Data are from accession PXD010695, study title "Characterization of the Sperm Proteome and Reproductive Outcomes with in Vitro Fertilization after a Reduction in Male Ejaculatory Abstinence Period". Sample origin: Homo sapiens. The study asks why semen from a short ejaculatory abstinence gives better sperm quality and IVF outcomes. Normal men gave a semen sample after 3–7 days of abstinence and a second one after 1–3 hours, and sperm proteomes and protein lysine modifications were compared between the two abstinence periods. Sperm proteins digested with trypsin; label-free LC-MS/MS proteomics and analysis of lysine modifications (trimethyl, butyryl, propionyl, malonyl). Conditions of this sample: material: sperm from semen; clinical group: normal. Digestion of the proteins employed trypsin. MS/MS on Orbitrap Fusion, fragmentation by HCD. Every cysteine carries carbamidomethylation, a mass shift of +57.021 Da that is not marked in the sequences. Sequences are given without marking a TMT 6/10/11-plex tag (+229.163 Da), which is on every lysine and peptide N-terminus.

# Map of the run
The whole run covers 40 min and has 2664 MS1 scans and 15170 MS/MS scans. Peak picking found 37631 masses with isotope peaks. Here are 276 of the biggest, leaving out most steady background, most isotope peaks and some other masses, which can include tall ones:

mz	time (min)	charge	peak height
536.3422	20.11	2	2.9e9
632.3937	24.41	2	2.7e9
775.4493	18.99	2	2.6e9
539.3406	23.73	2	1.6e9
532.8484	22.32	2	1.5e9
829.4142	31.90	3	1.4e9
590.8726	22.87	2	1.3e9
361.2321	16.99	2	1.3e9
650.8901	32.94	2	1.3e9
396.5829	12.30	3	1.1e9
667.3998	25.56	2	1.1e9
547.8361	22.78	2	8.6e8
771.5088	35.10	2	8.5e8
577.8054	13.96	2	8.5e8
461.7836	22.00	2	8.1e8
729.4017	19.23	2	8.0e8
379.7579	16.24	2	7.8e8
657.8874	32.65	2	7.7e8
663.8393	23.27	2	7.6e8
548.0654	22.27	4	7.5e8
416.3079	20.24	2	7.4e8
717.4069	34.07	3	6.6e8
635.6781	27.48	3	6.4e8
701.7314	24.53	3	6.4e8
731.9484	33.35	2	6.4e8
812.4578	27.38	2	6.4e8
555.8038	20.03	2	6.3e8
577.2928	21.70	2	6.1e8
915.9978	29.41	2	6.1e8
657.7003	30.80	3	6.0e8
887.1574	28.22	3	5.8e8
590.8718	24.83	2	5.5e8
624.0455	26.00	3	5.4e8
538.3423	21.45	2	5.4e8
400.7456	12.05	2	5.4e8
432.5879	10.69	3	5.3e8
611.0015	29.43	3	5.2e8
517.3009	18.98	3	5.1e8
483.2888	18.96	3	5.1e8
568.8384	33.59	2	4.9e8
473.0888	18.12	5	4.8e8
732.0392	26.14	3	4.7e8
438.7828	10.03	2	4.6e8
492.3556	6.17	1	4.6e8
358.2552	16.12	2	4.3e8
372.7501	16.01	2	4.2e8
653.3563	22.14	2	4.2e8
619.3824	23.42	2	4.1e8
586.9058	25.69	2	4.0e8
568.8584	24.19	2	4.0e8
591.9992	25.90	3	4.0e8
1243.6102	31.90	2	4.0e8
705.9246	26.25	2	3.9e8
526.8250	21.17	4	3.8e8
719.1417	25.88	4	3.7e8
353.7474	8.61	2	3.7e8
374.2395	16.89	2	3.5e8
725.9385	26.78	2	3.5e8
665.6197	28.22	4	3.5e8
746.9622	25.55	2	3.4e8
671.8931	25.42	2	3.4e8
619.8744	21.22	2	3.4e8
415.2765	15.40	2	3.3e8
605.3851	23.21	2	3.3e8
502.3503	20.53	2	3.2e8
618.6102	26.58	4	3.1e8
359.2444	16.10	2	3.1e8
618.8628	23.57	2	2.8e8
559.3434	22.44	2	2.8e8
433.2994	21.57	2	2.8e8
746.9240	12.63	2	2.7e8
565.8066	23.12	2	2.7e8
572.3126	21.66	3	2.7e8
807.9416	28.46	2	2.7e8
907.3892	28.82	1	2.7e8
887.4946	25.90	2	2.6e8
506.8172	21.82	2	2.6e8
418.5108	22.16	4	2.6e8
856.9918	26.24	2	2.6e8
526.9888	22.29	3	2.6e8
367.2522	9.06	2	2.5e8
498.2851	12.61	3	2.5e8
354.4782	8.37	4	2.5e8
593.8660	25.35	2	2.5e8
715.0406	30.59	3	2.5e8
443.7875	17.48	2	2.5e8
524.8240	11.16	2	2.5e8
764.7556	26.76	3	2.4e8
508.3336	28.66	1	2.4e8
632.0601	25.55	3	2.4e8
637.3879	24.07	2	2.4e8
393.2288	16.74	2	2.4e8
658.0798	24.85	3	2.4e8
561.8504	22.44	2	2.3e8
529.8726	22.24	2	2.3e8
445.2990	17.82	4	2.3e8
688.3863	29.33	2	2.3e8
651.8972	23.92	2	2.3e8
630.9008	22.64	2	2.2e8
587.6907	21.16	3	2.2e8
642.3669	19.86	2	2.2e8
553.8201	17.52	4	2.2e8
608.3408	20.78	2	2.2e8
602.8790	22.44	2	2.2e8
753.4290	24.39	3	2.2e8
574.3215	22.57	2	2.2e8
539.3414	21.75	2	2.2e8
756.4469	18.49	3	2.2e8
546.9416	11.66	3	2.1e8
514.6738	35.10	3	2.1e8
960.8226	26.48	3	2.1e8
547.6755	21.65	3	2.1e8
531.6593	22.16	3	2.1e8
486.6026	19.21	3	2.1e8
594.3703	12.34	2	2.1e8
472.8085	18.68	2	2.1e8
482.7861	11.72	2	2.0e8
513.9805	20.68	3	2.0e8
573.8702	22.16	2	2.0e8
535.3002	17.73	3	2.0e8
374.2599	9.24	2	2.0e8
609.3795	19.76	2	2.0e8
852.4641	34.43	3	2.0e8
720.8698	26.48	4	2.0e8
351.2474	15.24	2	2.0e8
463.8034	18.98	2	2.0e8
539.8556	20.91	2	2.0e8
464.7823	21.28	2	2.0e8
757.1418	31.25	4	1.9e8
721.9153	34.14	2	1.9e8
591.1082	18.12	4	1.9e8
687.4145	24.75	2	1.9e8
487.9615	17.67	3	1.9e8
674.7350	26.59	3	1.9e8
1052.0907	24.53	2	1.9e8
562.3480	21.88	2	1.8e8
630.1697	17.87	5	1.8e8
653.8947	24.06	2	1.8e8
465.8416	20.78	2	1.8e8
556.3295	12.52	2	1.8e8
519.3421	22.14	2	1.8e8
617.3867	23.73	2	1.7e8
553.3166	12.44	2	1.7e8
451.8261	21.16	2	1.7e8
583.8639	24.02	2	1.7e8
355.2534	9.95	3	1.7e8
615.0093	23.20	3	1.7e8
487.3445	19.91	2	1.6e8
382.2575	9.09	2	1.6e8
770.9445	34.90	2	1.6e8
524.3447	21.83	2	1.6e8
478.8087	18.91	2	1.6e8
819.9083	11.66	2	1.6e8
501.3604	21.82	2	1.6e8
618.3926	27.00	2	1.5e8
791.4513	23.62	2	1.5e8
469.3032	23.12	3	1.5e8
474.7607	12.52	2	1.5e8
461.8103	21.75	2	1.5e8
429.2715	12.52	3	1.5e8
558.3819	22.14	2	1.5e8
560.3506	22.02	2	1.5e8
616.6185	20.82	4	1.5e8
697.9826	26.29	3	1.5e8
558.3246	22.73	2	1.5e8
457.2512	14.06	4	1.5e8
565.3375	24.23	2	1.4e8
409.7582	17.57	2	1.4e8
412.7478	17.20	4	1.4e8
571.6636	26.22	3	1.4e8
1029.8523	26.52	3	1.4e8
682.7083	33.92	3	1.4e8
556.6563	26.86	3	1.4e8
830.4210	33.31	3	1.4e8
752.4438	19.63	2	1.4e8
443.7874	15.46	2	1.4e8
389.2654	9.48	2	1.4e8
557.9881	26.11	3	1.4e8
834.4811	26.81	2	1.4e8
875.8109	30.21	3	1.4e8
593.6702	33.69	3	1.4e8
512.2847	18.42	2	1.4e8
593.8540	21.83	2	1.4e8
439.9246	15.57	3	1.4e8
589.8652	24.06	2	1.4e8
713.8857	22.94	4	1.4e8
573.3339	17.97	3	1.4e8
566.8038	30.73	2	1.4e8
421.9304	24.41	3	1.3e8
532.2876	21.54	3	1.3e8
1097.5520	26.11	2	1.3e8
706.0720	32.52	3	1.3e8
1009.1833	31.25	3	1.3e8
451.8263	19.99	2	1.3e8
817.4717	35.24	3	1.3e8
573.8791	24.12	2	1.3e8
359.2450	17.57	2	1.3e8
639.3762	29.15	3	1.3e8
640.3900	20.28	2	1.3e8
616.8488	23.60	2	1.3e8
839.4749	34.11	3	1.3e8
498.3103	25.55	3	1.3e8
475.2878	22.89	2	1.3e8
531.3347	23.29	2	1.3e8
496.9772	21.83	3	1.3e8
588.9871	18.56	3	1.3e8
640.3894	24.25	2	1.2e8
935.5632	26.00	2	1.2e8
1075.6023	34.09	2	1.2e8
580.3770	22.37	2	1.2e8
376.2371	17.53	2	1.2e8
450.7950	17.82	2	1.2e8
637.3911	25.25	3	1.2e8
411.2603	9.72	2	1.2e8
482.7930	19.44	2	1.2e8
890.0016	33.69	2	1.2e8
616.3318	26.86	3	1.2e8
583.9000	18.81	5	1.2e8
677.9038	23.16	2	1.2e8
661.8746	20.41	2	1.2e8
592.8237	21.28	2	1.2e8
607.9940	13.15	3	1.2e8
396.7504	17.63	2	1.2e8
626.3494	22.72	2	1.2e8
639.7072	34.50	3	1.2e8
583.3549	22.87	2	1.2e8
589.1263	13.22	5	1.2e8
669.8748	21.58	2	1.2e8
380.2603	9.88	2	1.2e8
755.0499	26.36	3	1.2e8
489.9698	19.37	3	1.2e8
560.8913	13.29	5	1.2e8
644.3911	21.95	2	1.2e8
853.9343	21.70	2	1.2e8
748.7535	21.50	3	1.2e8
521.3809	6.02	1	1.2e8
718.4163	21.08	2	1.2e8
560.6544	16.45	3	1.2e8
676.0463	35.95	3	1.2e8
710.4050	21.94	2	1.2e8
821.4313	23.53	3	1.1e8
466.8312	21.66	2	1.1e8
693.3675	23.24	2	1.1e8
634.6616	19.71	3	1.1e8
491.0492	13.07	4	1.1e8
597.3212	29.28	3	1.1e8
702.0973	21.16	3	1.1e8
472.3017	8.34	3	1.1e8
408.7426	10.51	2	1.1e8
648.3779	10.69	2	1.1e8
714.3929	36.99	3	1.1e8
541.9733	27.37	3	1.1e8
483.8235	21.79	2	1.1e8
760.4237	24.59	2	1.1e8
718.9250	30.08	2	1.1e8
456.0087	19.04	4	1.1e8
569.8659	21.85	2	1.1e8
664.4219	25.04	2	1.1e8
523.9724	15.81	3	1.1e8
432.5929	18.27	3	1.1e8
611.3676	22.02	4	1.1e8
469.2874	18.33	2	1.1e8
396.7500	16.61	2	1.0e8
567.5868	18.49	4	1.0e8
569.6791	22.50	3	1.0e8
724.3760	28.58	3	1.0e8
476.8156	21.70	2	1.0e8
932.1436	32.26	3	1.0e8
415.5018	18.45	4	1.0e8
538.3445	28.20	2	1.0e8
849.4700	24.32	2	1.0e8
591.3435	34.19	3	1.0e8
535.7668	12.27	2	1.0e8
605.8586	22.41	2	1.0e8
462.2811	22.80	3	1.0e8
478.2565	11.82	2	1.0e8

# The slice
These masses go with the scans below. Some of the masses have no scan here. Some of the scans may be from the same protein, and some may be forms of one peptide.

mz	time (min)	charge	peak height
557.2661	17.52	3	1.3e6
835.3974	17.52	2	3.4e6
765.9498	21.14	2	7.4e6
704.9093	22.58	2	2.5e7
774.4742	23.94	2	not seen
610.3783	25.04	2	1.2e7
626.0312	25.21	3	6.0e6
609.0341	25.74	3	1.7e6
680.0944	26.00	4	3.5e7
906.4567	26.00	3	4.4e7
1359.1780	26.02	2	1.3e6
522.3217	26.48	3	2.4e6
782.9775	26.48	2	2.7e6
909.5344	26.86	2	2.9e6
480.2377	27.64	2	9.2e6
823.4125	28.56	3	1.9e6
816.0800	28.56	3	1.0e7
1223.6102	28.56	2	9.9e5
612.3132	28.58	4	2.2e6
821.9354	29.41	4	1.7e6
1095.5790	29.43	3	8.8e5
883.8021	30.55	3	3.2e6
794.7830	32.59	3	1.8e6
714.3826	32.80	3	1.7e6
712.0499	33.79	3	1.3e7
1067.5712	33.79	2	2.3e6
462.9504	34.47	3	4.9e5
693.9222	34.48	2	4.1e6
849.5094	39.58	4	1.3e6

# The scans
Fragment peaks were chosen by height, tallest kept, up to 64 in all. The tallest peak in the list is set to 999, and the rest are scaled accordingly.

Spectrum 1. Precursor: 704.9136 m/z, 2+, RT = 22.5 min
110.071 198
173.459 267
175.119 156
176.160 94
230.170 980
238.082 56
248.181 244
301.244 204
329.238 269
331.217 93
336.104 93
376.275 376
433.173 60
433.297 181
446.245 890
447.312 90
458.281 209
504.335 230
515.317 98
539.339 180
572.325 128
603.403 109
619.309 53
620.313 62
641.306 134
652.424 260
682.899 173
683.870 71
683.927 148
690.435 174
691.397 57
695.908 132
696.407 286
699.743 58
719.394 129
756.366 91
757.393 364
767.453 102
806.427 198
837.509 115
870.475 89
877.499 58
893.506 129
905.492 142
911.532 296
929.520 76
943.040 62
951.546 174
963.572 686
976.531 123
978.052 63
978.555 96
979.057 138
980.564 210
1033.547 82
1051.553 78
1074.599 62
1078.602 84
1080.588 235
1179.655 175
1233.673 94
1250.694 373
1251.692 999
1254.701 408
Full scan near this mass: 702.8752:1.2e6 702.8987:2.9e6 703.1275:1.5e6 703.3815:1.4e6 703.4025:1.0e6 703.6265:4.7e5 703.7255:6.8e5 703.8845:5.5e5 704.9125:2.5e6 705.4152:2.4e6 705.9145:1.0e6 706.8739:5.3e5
Peptide matches:
1) VENFSVAGK 99%
Assignments:
mz,ion
230.170,tag ion
301.244,a1+
329.238,b1+
376.275,y1+
433.297,y2+
458.281,b2+
504.335,y3+
572.325,b3+
603.403,y4+
690.435,y5+
691.397,a4+
695.908,parent-H2O++
696.407,parent-NH3++
719.394,b4+
806.427,b5+
837.509,y6+
877.499,a6+
905.492,b6+
951.546,y7+
976.531,b7+
1033.547,b8+
1080.588,y8+

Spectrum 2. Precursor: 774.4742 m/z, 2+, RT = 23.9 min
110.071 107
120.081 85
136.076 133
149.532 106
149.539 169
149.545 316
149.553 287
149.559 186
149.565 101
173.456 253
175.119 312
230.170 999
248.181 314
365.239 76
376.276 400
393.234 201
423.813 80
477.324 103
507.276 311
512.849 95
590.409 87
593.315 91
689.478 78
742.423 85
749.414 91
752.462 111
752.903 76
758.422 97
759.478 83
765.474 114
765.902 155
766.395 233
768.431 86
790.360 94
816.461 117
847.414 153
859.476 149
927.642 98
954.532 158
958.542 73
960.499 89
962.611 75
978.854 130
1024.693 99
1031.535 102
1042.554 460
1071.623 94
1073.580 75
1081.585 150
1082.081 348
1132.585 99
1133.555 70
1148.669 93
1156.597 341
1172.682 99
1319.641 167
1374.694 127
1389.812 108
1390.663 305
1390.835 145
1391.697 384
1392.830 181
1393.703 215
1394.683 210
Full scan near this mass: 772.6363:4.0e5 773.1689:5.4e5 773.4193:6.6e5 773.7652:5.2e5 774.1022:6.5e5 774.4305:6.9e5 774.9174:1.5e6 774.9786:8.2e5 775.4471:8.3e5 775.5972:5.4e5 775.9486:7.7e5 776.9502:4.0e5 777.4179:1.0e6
Peptide matches:
1) GLGETATVLTK 90%
Assignments:
mz,ion
230.170,tag ion
376.276,y1+
477.324,y2+
590.409,y3+
689.478,y4+
758.422,b6+
765.474,parent-H2O++
859.476,b7+
958.542,b8+
962.611,y7+
1071.623,b9+
1148.669,y9+
1172.682,b10+

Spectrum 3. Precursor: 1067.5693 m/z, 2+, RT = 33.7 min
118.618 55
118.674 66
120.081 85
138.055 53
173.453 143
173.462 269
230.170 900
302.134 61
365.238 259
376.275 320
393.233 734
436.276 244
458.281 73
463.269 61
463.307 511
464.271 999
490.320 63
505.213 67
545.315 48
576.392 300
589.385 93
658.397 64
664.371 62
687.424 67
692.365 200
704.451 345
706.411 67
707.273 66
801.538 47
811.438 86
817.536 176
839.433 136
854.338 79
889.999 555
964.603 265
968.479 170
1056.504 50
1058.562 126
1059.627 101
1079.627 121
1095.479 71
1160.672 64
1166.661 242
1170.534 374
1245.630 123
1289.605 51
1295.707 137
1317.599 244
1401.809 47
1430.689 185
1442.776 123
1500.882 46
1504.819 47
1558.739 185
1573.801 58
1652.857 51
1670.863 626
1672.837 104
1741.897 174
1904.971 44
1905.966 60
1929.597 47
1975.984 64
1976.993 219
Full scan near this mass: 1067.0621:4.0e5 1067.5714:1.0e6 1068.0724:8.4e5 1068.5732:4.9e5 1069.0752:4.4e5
Peptide matches:
1) YAPMFESDFIQISK 99%
Assignments:
mz,ion
120.081,imm. F
230.170,tag ion
365.238,a1+
376.275,y1+
393.233,b1+
436.276,a2+
463.307,y2+
464.271,b2+
505.213,int PMFE
576.392,y3+
664.371,a4+
687.424,y4-NH3+
692.365,b4+
704.451,y4+
707.273,int PMFESD
811.438,a5+
817.536,y5+
839.433,b5+
964.603,y6+
968.479,b6+
1058.562,parent-H2O++
1079.627,y7+
1166.661,y8+
1170.534,b8+
1289.605,a9+
1295.707,y9+
1317.599,b9+
1430.689,b10+
1442.776,y10+
1558.739,b11+
1573.801,y11+
1652.857,y12-H2O+
1670.863,y12+
1741.897,y13+

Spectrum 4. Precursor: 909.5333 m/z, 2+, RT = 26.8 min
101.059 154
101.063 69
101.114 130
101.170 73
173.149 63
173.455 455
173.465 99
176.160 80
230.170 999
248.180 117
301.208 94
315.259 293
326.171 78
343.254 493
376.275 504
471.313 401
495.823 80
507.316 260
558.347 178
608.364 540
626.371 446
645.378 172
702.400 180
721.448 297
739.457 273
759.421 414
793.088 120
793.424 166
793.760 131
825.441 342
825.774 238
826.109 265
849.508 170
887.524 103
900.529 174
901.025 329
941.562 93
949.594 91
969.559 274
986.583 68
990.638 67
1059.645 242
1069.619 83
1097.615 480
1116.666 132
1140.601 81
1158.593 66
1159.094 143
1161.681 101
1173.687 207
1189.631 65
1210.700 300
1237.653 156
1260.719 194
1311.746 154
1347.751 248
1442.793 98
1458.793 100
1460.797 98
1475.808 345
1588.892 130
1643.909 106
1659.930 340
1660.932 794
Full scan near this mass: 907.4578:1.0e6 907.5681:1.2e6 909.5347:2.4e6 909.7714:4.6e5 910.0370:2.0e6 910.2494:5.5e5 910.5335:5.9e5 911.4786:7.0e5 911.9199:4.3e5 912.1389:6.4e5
Peptide matches:
1) IQSSGGPLQITMK 99%
Assignments:
mz,ion
230.170,tag ion
315.259,a1+
343.254,b1+
376.275,y1+
471.313,b2+
507.316,y2+
558.347,b3+
608.364,y3+
645.378,b4+
702.400,b5+
721.448,y4+
759.421,b6+
849.508,y5+
900.529,parent-H2O++
901.025,parent-NH3++
941.562,a8+
969.559,b8+
1059.645,y7+
1069.619,a9+
1097.615,b9+
1116.666,y8+
1173.687,y9+
1210.700,b10+
1260.719,y10+
1311.746,b11+
1347.751,y11+
1442.793,b12+
1458.793,y12-NH3+
1475.808,y12+

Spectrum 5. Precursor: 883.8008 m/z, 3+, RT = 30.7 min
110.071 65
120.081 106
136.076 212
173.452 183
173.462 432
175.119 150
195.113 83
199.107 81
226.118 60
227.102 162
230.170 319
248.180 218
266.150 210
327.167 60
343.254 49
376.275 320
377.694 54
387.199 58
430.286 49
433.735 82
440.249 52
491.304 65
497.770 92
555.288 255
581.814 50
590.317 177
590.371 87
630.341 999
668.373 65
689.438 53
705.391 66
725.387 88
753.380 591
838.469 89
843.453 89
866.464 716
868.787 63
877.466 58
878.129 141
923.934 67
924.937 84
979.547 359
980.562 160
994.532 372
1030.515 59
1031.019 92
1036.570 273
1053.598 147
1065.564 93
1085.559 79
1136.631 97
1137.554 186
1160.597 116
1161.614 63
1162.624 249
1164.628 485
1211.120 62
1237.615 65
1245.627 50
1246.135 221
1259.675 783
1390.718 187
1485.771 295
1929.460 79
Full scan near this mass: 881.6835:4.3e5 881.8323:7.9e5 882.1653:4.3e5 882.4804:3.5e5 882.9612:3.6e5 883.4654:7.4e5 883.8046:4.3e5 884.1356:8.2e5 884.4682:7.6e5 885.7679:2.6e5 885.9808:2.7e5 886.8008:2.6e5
Peptide matches:
1) SICYLLGQPEPPAPGTALPAPDR 98%
Assignments:
mz,ion
136.076,imm. Y
175.119,y1+
195.113,int PP
199.107,int PE-CO
226.118,int QP
227.102,int PE
230.170,tag ion
266.150,int PPA
327.167,int APGT
387.199,y3+
430.286,b2+
440.249,int PGTAL
497.770,y10++
555.288,y5+
581.814,y12++
590.317,b3+
630.341,y13++
668.373,y6+
725.387,a4+
753.380,b4+
838.469,a5+
866.464,b5+
878.129,parent-NH3+++
979.547,b6+
994.532,y10+
1036.570,b7+
1065.564,y11+
1136.631,a8+
1162.624,y12+
1164.628,b8+
1259.675,y13+
1390.718,b10+
1485.771,y15+

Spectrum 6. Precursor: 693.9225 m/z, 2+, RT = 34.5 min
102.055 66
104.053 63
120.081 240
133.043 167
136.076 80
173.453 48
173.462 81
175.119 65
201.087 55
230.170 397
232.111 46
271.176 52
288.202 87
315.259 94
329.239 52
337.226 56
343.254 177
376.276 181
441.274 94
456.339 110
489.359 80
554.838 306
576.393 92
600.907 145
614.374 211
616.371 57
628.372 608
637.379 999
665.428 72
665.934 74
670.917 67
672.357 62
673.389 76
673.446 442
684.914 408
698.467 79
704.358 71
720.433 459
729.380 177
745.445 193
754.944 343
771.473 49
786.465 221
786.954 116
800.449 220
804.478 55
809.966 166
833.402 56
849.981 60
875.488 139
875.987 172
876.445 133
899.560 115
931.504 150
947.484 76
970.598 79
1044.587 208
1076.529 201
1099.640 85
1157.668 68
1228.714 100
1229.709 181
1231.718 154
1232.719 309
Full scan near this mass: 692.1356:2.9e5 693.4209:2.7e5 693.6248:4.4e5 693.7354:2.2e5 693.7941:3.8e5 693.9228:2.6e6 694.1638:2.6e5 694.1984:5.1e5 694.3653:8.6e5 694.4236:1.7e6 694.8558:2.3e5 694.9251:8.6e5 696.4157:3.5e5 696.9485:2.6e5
Peptide matches:
1) LLCGLLAERL 99%
Assignments:
mz,ion
102.055,imm. E
133.043,imm. C(cam)
230.170,tag ion
271.176,y2-NH3+
288.202,y2+
315.259,a1+
343.254,b1+
456.339,b2+
616.371,b3+
628.372,b9++
673.389,b4+
684.914,parent-H2O++
771.473,y7+
899.560,b6+
931.504,y8+
970.598,b7+
1044.587,y9+
1099.640,b8+

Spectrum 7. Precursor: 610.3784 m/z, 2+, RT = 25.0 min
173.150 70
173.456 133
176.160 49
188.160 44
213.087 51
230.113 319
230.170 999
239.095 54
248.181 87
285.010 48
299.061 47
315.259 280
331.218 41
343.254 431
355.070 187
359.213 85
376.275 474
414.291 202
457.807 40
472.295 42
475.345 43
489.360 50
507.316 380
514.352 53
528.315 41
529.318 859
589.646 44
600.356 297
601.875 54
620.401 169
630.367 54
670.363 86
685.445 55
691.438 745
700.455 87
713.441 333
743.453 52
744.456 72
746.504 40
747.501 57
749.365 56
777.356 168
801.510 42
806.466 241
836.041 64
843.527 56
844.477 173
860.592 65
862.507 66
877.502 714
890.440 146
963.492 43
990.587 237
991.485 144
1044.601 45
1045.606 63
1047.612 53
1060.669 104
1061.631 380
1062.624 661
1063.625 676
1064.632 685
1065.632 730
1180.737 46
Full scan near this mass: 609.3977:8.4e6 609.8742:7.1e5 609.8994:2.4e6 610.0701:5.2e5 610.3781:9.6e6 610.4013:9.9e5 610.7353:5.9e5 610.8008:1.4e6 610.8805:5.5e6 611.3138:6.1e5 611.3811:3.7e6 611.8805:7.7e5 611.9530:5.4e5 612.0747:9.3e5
Peptide matches: no reliable match

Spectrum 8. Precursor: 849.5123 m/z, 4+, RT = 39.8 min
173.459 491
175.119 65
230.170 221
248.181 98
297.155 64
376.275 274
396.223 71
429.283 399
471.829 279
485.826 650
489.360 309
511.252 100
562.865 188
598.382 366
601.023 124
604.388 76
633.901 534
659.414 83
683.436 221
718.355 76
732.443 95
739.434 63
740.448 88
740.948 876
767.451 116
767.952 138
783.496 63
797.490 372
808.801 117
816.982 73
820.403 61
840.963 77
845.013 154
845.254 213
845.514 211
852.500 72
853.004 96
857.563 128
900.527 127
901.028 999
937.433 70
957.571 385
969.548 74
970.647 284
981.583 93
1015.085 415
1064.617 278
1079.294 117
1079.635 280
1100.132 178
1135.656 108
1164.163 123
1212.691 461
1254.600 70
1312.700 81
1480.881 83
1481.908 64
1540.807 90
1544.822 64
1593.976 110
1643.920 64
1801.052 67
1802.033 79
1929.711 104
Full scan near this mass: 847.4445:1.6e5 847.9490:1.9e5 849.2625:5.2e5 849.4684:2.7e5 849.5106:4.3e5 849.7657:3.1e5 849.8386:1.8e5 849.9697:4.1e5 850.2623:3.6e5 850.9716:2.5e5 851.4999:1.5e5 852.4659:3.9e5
Peptide matches: unassigned

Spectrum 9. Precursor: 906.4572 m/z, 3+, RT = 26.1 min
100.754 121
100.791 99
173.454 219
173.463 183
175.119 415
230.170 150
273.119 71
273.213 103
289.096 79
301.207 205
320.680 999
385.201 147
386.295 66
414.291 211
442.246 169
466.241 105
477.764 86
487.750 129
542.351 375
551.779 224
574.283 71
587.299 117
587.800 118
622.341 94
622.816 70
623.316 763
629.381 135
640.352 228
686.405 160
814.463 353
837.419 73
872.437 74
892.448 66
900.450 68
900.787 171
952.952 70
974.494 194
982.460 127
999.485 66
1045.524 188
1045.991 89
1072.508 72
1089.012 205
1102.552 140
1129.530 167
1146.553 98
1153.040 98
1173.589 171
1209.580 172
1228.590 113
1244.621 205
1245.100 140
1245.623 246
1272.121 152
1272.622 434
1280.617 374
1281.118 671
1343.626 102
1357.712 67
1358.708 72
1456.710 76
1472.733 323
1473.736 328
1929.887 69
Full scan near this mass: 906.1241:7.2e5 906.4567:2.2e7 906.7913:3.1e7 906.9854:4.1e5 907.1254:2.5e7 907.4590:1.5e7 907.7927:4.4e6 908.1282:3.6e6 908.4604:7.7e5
Peptide matches:
1) ALQSGQCAGAALDVFTEEPPRDR 99%
Assignments:
mz,ion
175.119,y1+
230.170,tag ion
273.119,y2-NH3+
273.213,a1+
289.096,int QC
301.207,b1+
320.680,y5++
385.201,y6++
386.295,a2+
414.291,b2+
466.241,int PPRD
542.351,b3+
622.341,y5-H2O+
623.316,y10++
629.381,b4+
640.352,y5+
686.405,b5+
814.463,b6+
872.437,y16++
900.450,parent-H2O+++
900.787,parent-NH3+++
974.494,b7+
982.460,y8-NH3+
999.485,y8+
1045.524,b8+
1102.552,b9+
1129.530,y9-NH3+
1146.553,y9+
1173.589,b10+
1228.590,y10-NH3+
1244.621,b11+
1245.623,y10+
1272.121,b22++
1272.622,b22++ isotope
1343.626,y11-NH3+
1357.712,b12+
1358.708,b12+ isotope
1456.710,y12-NH3+
1472.733,b13+
1473.736,y12+

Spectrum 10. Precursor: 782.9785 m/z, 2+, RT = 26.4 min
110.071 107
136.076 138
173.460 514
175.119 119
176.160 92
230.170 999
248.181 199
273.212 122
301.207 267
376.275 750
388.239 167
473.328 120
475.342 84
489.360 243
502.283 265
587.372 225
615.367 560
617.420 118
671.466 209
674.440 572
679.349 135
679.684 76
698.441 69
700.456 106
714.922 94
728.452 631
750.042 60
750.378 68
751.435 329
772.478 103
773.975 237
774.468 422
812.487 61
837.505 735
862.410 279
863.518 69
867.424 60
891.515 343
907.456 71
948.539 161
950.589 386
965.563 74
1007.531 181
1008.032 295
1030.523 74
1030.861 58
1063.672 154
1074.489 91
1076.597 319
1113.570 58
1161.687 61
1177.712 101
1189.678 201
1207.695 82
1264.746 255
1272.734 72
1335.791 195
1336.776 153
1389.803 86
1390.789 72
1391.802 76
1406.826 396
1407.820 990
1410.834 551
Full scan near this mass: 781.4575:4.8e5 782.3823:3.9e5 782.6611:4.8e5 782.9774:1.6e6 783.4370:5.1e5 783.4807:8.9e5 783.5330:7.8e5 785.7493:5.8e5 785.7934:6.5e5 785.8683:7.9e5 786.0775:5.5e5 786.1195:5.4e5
Peptide matches:
1) ASNLLYGQLK 99%
Assignments:
mz,ion
136.076,imm. Y
230.170,tag ion
273.212,a1+
301.207,b1+
376.275,y1+
388.239,b2+
489.360,y2+
502.283,b3+
587.372,a4+
615.367,b4+
617.420,y3+
674.440,y4+
700.456,a5+
728.452,b5+
773.975,parent-H2O++
774.468,parent-NH3++
837.505,y5+
863.518,a6+
891.515,b6+
948.539,b7+
950.589,y6+
1063.672,y7+
1076.597,b8+
1161.687,a9+
1177.712,y8+
1189.678,b9+
1264.746,y9+

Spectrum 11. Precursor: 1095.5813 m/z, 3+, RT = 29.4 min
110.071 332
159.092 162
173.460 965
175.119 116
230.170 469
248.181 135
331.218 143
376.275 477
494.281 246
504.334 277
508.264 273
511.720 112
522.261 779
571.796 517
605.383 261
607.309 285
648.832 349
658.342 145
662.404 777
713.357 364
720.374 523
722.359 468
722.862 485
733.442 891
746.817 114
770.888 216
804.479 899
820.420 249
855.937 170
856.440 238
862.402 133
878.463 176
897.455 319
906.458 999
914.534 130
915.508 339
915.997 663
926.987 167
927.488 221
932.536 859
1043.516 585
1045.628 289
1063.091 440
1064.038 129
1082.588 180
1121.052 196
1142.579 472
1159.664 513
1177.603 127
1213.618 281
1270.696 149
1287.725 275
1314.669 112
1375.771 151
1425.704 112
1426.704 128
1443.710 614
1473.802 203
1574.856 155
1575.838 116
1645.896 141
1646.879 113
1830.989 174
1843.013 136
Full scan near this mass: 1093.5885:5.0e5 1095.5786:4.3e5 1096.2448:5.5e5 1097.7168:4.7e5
Peptide matches:
1) TYPEWHVATEPVATWQNIQAAGTQK 99%
Assignments:
mz,ion
110.071,imm. H
159.092,imm. W
230.170,tag ion
331.218,b1+
376.275,y1+
494.281,b2+
504.334,y2+
522.261,b6++
571.796,b7++
605.383,y3+
607.309,b8++
648.832,b9-H2O++
662.404,y4+
713.357,b10-H2O++
720.374,b4+
722.359,b10++
722.862,b10++ isotope
733.442,y5+
770.888,b11++
804.479,y6+
820.420,b12++
855.937,b13++
856.440,b13++ isotope
878.463,a5+
897.455,b14-H2O++
906.458,b5+
914.534,y7-H2O+
915.508,y7-NH3+
932.536,y7+
1043.516,b6+
1045.628,y8+
1142.579,b7+
1159.664,y9+
1213.618,b8+
1270.696,y10-NH3+
1287.725,y10+
1314.669,b9+
1425.704,b10-H2O+
1426.704,b10-H2O+ isotope
1443.710,b10+
1473.802,y11+
1574.856,y12+
1645.896,y13+

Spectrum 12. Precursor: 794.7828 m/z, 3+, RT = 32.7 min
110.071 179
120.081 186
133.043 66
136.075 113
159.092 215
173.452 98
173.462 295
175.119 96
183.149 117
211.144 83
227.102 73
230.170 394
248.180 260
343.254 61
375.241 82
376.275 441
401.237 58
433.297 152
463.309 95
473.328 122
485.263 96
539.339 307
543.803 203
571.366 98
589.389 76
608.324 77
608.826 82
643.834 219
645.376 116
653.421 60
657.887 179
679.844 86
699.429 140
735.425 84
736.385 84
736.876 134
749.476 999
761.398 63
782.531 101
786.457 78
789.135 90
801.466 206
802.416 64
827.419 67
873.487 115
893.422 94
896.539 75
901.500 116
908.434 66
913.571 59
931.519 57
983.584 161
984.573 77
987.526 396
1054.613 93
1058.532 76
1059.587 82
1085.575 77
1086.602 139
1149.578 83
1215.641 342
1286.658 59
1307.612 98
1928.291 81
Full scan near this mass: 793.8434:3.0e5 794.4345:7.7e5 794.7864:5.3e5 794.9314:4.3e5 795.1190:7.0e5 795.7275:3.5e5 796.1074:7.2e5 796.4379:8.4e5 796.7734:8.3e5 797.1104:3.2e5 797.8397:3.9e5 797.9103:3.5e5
Peptide matches:
1) IIDQSSNVEIASFPIYK 99%
Assignments:
mz,ion
120.081,imm. F
136.075,imm. Y
183.149,int PI-CO
211.144,int PI
230.170,tag ion
343.254,b1+
375.241,y4++
376.275,y1+
539.339,y2+
571.366,b3+
699.429,b4+
749.476,y4+
786.457,b5+
873.487,b6+
896.539,y5+
983.584,y6+
987.526,b7+
1054.613,y7+
1086.602,b8+
1215.641,b9+

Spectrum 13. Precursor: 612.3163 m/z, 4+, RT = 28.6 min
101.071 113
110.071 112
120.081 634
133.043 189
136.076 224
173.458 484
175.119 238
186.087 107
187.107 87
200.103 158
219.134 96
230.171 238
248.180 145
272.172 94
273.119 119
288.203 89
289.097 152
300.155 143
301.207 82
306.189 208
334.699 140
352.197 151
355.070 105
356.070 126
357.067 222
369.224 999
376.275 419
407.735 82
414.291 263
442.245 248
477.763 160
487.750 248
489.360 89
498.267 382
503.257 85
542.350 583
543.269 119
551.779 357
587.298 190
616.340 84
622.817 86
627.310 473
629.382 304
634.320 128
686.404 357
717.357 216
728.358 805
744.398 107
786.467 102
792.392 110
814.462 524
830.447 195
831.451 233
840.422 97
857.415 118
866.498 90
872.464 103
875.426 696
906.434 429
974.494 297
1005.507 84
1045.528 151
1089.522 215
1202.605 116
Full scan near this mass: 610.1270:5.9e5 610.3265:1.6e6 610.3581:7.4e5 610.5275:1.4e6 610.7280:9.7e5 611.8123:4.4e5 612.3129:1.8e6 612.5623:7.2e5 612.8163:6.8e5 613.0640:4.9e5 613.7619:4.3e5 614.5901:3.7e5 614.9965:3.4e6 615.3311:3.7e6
Relative to scan 9, this peptide measures about 271.11 Da lighter. Shared peaks include scan 9's b2+, b3+, b4+, b5+, b6+, b7+, b8+ and y1+. Moved by the same mass, divided by the ion's charge: scan 9's y8+ to 728.358 (y6+ here), y9+ to 875.426 (y7+ here), y10++ to 487.750 (y8++ here), y12+ to 1202.605 (y10+ here).
Peptide matches:
1) ALQSGQCAGAALDVFTEEPPR 90%
Assignments:
mz,ion
101.071,imm. Q
120.081,imm. F
133.043,imm. C(cam)
175.119,y1+
186.087,int GQ
200.103,int AGA
230.171,tag ion
272.172,y2+
273.119,int QSG
289.097,int QC
300.155,int ALD
301.207,b1+
352.197,y3-NH3+
369.224,y3+
414.291,b2+
487.750,y8++
498.267,y4+
542.350,b3+
627.310,y5+
629.382,b4+
686.404,b5+
728.358,y6+
786.467,a6+
814.462,b6+
857.415,y7-H2O+
875.426,y7+
974.494,b7+
1045.528,b8+
1089.522,y9+
1202.605,y10+

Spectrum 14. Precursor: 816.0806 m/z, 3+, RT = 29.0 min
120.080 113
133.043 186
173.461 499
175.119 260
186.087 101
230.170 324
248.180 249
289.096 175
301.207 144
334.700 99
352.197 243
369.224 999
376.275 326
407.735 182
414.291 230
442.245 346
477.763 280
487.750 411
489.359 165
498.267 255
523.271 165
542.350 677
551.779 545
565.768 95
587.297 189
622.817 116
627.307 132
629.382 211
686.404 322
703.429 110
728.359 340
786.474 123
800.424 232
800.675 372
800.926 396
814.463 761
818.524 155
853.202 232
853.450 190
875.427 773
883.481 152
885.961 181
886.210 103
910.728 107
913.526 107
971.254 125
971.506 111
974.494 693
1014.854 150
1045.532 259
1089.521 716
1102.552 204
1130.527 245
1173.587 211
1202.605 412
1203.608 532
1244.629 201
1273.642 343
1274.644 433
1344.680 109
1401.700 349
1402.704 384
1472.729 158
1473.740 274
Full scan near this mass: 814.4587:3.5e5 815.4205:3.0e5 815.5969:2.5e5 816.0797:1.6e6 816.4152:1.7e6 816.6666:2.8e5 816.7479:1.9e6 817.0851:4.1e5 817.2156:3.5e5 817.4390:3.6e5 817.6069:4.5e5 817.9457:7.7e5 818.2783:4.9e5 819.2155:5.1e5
Same neutral mass as scan 13, in a different charge state and at about the same time. Recurring here: scan 13's y3+, y4+, y5+, y6+, y7+, y8++, y9+ and y10+.
Peptide matches:
1) ALQSGQCAGAALDVFTEEPPR 99%
Assignments:
mz,ion
120.080,imm. F
133.043,imm. C(cam)
175.119,y1+
186.087,int GQ
230.170,tag ion
289.096,int QC
301.207,b1+
352.197,y3-NH3+
369.224,y3+
414.291,b2+
487.750,y8++
498.267,y4+
542.350,b3+
627.307,y5+
629.382,b4+
686.404,b5+
728.359,y6+
814.463,b6+
875.427,y7+
974.494,b7+
1045.532,b8+
1089.521,y9+
1102.552,b9+
1173.587,b10+
1202.605,y10+
1203.608,y10+ isotope
1244.629,b11+
1273.642,y11+
1274.644,y11+ isotope
1344.680,y12+
1401.700,y13+
1402.704,y13+ isotope
1472.729,b13+
1473.740,b13+ isotope

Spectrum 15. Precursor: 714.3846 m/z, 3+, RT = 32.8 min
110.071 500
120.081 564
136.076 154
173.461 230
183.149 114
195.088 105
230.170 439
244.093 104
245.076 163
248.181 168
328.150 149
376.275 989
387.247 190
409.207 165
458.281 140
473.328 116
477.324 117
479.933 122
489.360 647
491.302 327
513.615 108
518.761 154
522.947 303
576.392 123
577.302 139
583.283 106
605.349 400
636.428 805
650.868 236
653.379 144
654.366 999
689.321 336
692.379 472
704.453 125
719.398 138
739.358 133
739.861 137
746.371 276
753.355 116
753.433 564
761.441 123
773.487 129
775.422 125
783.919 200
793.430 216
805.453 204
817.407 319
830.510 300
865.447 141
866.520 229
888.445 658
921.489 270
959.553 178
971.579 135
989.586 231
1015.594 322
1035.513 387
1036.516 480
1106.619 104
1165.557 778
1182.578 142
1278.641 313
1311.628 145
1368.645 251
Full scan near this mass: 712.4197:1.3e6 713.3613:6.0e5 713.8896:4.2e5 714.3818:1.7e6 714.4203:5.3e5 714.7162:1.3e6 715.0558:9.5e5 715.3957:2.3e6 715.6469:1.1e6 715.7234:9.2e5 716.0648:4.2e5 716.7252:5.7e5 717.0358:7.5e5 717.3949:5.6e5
Peptide matches:
1) CNLEAAFFEGHFLK 99%
Assignments:
mz,ion
110.071,imm. H
120.081,imm. F
195.088,int GH
230.170,tag ion
376.275,y1+
387.247,y4++
489.360,y2+
636.428,y3+
746.371,b4+
753.355,b11++
773.487,y4+
817.407,b5+
830.510,y5+
888.445,b6+
959.553,y6+
1035.513,b7+
1036.516,b7+ isotope
1106.619,y7+
1165.557,b8-NH3+
1182.578,b8+
1311.628,b9+
1368.645,b10+

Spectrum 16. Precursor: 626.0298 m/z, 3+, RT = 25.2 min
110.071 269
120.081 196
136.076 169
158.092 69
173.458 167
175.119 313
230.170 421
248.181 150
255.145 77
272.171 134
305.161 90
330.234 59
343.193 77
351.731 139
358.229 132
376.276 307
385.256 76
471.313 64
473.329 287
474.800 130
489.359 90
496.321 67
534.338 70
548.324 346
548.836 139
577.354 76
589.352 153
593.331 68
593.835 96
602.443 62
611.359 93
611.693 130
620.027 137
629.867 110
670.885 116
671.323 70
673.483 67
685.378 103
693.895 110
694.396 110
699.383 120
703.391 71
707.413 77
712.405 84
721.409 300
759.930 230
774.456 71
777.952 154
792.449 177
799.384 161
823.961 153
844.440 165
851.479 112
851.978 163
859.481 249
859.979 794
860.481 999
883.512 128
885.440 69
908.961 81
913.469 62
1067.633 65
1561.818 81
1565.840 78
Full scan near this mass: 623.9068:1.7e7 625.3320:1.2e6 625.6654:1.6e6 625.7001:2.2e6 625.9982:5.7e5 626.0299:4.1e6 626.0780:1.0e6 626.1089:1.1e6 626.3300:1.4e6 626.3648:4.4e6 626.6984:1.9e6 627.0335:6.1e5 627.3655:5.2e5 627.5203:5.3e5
Peptide matches:
1) QLYKGEYTIFR 99%
Assignments:
mz,ion
120.081,imm. F
136.076,imm. Y
158.092,y1-NH3+
175.119,y1+
230.170,tag ion
305.161,y2-NH3+
330.234,a1+
358.229,b1+
471.313,b2+
496.321,b4++
589.352,b6++
620.027,parent-H2O+++
670.885,b7++
699.383,y5+
703.391,y9++
712.405,b8-H2O++
721.409,b8++
759.930,y10++
777.952,b9++
851.479,b10++
851.978,b10++ isotope
885.440,y7+

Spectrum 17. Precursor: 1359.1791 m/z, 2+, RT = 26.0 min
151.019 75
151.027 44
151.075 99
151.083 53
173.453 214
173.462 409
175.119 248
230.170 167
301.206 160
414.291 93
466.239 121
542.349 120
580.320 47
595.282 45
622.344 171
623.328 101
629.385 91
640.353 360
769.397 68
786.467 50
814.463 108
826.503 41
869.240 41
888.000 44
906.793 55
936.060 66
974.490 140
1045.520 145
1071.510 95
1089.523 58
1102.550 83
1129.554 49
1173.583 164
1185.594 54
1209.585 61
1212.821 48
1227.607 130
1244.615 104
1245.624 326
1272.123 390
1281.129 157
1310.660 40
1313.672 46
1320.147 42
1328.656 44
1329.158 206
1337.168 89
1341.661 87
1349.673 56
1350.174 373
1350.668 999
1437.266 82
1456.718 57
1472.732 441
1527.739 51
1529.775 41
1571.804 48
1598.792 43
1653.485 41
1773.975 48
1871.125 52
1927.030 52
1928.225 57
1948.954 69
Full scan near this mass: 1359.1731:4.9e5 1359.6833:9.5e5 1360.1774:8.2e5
The same neutral mass as scan 9, in a different charge state and at about the same time. The peaks in common include scan 9's b9+, b10+, b11+, b13+, b22++, y1+, y5+ and y10+.
Peptide matches:
1) ALQSGQCAGAALDVFTEEPPRDR 99%
Assignments:
mz,ion
175.119,y1+
230.170,tag ion
301.206,b1+
414.291,b2+
466.239,int PPRD
542.349,b3+
622.344,y5-H2O+
623.328,y5-NH3+
629.385,b4+
640.353,y5+
769.397,y6+
786.467,a6+
814.463,b6+
974.490,b7+
1045.520,b8+
1102.550,b9+
1173.583,b10+
1227.607,b11-NH3+
1244.615,b11+
1245.624,y10+
1272.123,b22++
1350.174,parent-H2O++
1350.668,parent-NH3++
1456.718,y12-NH3+
1472.732,b13+
1527.739,y13-NH3+
1571.804,b14+
1598.792,y14-NH3+
1948.954,b17+

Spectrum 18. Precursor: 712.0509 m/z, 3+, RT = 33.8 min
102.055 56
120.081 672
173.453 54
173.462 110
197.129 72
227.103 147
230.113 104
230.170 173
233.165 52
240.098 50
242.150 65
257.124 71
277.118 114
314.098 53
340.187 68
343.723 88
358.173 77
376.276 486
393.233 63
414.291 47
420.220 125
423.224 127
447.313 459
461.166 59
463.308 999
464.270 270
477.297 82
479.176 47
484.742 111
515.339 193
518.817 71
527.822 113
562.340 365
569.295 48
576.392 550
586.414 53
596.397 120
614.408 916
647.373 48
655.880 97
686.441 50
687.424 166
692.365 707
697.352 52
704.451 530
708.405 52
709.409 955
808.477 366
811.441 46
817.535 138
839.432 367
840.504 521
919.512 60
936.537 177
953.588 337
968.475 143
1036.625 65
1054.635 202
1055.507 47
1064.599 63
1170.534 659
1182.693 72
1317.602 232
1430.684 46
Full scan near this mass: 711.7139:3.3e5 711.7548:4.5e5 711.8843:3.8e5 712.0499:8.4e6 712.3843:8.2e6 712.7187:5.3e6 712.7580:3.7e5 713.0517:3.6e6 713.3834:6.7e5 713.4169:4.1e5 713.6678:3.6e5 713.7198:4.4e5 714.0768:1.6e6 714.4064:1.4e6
The same neutral mass as scan 3, at another charge and at about the same time. Recurring here: that scan's b8+, b9+, b10+, y1+, y2+, y3+, y4+ and y5+.
Peptide matches:
1) YAPMFESDFIQISK 99%
Assignments:
mz,ion
102.055,imm. E
120.081,imm. F
230.170,tag ion
242.150,int IQ
277.118,int FE
343.723,y4-H2O++
376.276,y1+
393.233,b1+
463.308,y2+
464.270,b2+
479.176,int FESD
576.392,y3+
686.441,y4-H2O+
687.424,y4-NH3+
692.365,b4+
704.451,y4+
811.441,a5+
817.535,y5+
839.432,b5+
968.475,b6+
1055.507,b7+
1170.534,b8+
1317.602,b9+
1430.684,b10+

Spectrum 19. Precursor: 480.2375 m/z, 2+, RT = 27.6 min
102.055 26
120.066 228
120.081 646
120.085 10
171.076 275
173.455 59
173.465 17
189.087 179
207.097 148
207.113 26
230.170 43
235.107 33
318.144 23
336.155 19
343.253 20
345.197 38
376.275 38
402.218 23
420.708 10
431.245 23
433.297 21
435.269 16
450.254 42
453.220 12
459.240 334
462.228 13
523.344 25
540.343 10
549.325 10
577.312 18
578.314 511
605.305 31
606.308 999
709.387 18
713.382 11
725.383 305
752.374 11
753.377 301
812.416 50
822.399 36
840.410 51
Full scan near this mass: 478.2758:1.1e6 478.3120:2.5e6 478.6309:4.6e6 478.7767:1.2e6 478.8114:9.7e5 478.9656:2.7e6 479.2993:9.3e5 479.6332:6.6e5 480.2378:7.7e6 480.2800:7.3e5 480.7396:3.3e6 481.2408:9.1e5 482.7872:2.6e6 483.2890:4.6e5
Peptide matches:
1) DGGFFST 99%
Assignments:
mz,ion
102.055,y1-H2O+
120.066,y1+
120.081,imm. F
189.087,y2-H2O+
207.097,y2+
207.113,int FS-CO
230.170,tag ion
235.107,int FS
336.155,y3-H2O+
345.197,b1+
402.218,b2+
431.245,a3+
459.240,b3+
578.314,a4+
606.308,b4+
725.383,a5+
753.377,b5+
812.416,a6+
822.399,b6-H2O+
840.410,b6+

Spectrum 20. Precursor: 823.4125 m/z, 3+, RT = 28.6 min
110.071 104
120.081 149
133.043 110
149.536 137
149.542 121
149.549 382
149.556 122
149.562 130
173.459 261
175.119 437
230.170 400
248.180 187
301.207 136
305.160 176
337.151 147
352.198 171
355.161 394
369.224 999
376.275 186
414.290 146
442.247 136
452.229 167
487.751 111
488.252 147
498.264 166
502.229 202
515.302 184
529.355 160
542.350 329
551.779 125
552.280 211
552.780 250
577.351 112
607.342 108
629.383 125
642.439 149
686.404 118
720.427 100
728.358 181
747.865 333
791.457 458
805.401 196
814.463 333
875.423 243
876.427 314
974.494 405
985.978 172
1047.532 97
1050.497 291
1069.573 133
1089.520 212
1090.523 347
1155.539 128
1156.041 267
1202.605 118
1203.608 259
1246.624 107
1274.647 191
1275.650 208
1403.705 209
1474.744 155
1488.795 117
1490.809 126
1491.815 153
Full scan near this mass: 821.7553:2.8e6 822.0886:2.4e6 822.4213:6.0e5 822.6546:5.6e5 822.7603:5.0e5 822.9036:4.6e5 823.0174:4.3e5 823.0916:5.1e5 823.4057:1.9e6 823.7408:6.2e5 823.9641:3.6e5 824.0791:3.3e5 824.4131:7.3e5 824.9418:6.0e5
Peptide matches: none found

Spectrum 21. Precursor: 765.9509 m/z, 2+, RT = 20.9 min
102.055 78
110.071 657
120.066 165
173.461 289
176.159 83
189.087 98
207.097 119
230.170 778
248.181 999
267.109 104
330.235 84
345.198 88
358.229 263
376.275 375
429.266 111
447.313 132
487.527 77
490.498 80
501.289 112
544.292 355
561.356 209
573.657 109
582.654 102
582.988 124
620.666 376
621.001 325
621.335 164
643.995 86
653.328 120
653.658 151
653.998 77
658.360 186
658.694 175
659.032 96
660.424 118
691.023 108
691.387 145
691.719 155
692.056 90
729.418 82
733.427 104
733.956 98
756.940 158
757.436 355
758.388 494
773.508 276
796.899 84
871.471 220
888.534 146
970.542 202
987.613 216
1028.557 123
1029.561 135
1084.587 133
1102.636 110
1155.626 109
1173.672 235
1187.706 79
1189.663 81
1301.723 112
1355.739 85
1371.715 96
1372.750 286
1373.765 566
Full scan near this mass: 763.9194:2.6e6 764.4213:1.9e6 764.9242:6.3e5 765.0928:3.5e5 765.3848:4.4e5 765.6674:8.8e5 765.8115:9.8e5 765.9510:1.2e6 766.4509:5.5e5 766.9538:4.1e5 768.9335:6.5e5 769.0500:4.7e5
Peptide matches:
1) QADVN[Deamidated]LVNAK 99%
Assignments:
mz,ion
230.170,tag ion
330.235,a1+
358.229,b1+
376.275,y1+
429.266,b2+
447.313,y2+
544.292,b3+
561.356,y3+
660.424,y4+
756.940,parent-H2O++
757.436,parent-NH3++
758.388,b5+
773.508,y5+
871.471,b6+
888.534,y6+
970.542,b7+
987.613,y7+
1084.587,b8+
1102.636,y8+
1155.626,b9+
1173.672,y9+

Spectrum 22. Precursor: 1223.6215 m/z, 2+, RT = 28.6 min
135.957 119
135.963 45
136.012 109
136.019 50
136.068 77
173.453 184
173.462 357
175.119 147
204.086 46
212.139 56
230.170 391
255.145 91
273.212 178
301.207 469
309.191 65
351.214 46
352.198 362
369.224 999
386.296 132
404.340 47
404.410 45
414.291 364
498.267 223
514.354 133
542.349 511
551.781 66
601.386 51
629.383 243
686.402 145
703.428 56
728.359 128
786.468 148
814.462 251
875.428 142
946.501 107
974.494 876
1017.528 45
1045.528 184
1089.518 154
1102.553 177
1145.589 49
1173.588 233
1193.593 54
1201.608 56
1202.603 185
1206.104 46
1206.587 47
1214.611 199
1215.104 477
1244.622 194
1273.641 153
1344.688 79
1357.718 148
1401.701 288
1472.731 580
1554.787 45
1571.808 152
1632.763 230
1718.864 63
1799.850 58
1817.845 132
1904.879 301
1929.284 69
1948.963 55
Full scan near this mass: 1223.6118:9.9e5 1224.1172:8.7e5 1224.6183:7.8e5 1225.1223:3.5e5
The same neutral mass as scan 13, at another charge and at about the same time. The peaks in common include scan 13's b8+, y1+, y3+, y4+, y6+, y7+, y9+ and y10+.
Peptide matches:
1) ALQSGQCAGAALDVFTEEPPR 99%
Assignments:
mz,ion
175.119,y1+
230.170,tag ion
255.145,y2-NH3+
273.212,a1+
301.207,b1+
351.214,y3-H2O+
352.198,y3-NH3+
369.224,y3+
386.296,a2+
414.291,b2+
498.267,y4+
514.354,a3+
542.349,b3+
601.386,a4+
629.383,b4+
686.402,b5+
728.359,y6+
786.468,a6+
814.462,b6+
875.428,y7+
946.501,a7+
974.494,b7+
1017.528,a8+
1045.528,b8+
1089.518,y9+
1102.553,b9+
1145.589,a10+
1173.588,b10+
1202.603,y10+
1214.611,parent-H2O++
1215.104,parent-NH3++
1244.622,b11+
1273.641,y11+
1344.688,y12+
1357.718,b12+
1401.701,y13+
1472.731,b13+
1554.787,b14-NH3+
1571.808,b14+
1632.763,y15+
1718.864,b15+
1799.850,y17-H2O+
1817.845,y17+
1904.879,y18+
1948.963,b17+

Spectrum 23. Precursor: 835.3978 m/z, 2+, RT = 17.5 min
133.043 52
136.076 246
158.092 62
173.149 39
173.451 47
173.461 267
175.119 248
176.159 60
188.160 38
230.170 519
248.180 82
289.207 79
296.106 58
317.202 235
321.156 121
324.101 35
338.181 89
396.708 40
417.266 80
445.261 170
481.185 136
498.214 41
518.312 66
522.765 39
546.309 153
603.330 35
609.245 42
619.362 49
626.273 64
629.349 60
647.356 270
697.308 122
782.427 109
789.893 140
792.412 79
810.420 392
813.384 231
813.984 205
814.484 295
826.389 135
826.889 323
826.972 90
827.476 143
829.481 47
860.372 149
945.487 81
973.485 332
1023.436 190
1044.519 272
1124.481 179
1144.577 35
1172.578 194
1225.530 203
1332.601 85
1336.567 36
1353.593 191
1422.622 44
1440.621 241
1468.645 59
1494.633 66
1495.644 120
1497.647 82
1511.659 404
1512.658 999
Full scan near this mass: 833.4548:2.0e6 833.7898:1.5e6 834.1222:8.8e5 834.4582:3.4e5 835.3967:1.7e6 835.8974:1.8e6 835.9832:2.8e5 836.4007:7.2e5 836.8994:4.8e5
Peptide matches:
1) SQTTYYAQCYR 99%
Assignments:
mz,ion
133.043,imm. C(cam)
136.076,imm. Y
158.092,y1-NH3+
175.119,y1+
230.170,tag ion
289.207,a1+
296.106,int CY-CO
317.202,b1+
321.156,y2-NH3+
324.101,int CY
338.181,y2+
417.266,a2+
445.261,b2+
481.185,y3-NH3+
498.214,y3+
518.312,a3+
546.309,b3+
609.245,y4-NH3+
619.362,a4+
626.273,y4+
629.349,b4-H2O+
647.356,b4+
697.308,y5+
782.427,a5+
792.412,b5-H2O+
810.420,b5+
826.389,parent-H2O++
826.889,parent-NH3++
860.372,y6+
945.487,a6+
973.485,b6+
1023.436,y7+
1044.519,b7+
1124.481,y8+
1144.577,a8+
1172.578,b8+
1225.530,y9+
1332.601,b9+
1336.567,y10-NH3+
1353.593,y10+

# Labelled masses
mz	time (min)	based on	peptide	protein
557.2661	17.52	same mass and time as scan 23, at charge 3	SQTTYYAQCYR	SH3GLB2
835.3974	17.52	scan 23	SQTTYYAQCYR	SH3GLB2
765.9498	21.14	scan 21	QADVN[Deamidated]LVNAK	PHGDH
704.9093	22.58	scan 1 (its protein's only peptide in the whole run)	VENFSVAGK	STON1 (rests on one peptide)
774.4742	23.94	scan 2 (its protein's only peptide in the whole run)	GLGETATVLTK	DCAF1 (rests on one peptide)
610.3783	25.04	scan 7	unlabelled	-
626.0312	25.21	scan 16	QLYKGEYTIFR	GARIN6
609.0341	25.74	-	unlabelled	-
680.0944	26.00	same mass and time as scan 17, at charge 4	ALQSGQCAGAALDVFTEEPPRDR	PHGDH
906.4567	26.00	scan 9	ALQSGQCAGAALDVFTEEPPRDR	PHGDH
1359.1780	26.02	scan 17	ALQSGQCAGAALDVFTEEPPRDR	PHGDH
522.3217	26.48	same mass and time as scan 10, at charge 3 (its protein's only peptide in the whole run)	ASNLLYGQLK	DNAJC10 (rests on one peptide)
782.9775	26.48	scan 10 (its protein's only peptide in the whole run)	ASNLLYGQLK	DNAJC10 (rests on one peptide)
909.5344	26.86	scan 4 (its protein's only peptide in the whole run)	IQSSGGPLQITMK	PPCS (rests on one peptide)
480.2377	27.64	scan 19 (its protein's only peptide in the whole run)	DGGFFST	CFAP276 (rests on one peptide)
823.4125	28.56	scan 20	unlabelled	-
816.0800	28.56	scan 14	ALQSGQCAGAALDVFTEEPPR	PHGDH
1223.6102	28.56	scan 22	ALQSGQCAGAALDVFTEEPPR	PHGDH
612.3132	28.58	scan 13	ALQSGQCAGAALDVFTEEPPR	PHGDH
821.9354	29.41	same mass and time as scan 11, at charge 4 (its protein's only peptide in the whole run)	TYPEWHVATEPVATWQNIQAAGTQK	DGUOK (rests on one peptide)
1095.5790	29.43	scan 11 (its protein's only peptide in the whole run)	TYPEWHVATEPVATWQNIQAAGTQK	DGUOK (rests on one peptide)
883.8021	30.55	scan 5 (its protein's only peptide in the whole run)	SICYLLGQPEPPAPGTALPAPDR	RNF123 (rests on one peptide)
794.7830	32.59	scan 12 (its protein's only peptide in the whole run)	IIDQSSNVEIASFPIYK	RABGAP1L (rests on one peptide)
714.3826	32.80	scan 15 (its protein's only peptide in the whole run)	CNLEAAFFEGHFLK	FHIP2A (rests on one peptide)
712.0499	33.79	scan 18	YAPMFESDFIQISK	GARIN6
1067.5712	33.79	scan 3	YAPMFESDFIQISK	GARIN6
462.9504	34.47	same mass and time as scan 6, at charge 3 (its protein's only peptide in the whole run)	LLCGLLAERL	MIF (rests on one peptide)
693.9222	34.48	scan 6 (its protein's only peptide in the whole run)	LLCGLLAERL	MIF (rests on one peptide)
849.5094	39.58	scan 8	unlabelled	-

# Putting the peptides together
- Scans 3, 16 and 18: 2 peptides of Golgi-associated RAB2 interactor protein 6 (GARIN6, Q8NEG0). These scans cover residues 31-55 of its 241 residues.
- Scans 9, 13, 14, 17, 21 and 22: 3 peptides of D-3-phosphoglycerate dehydrogenase (PHGDH, O43175). These scans cover residues 248-270 and 385-394 of its 533 residues.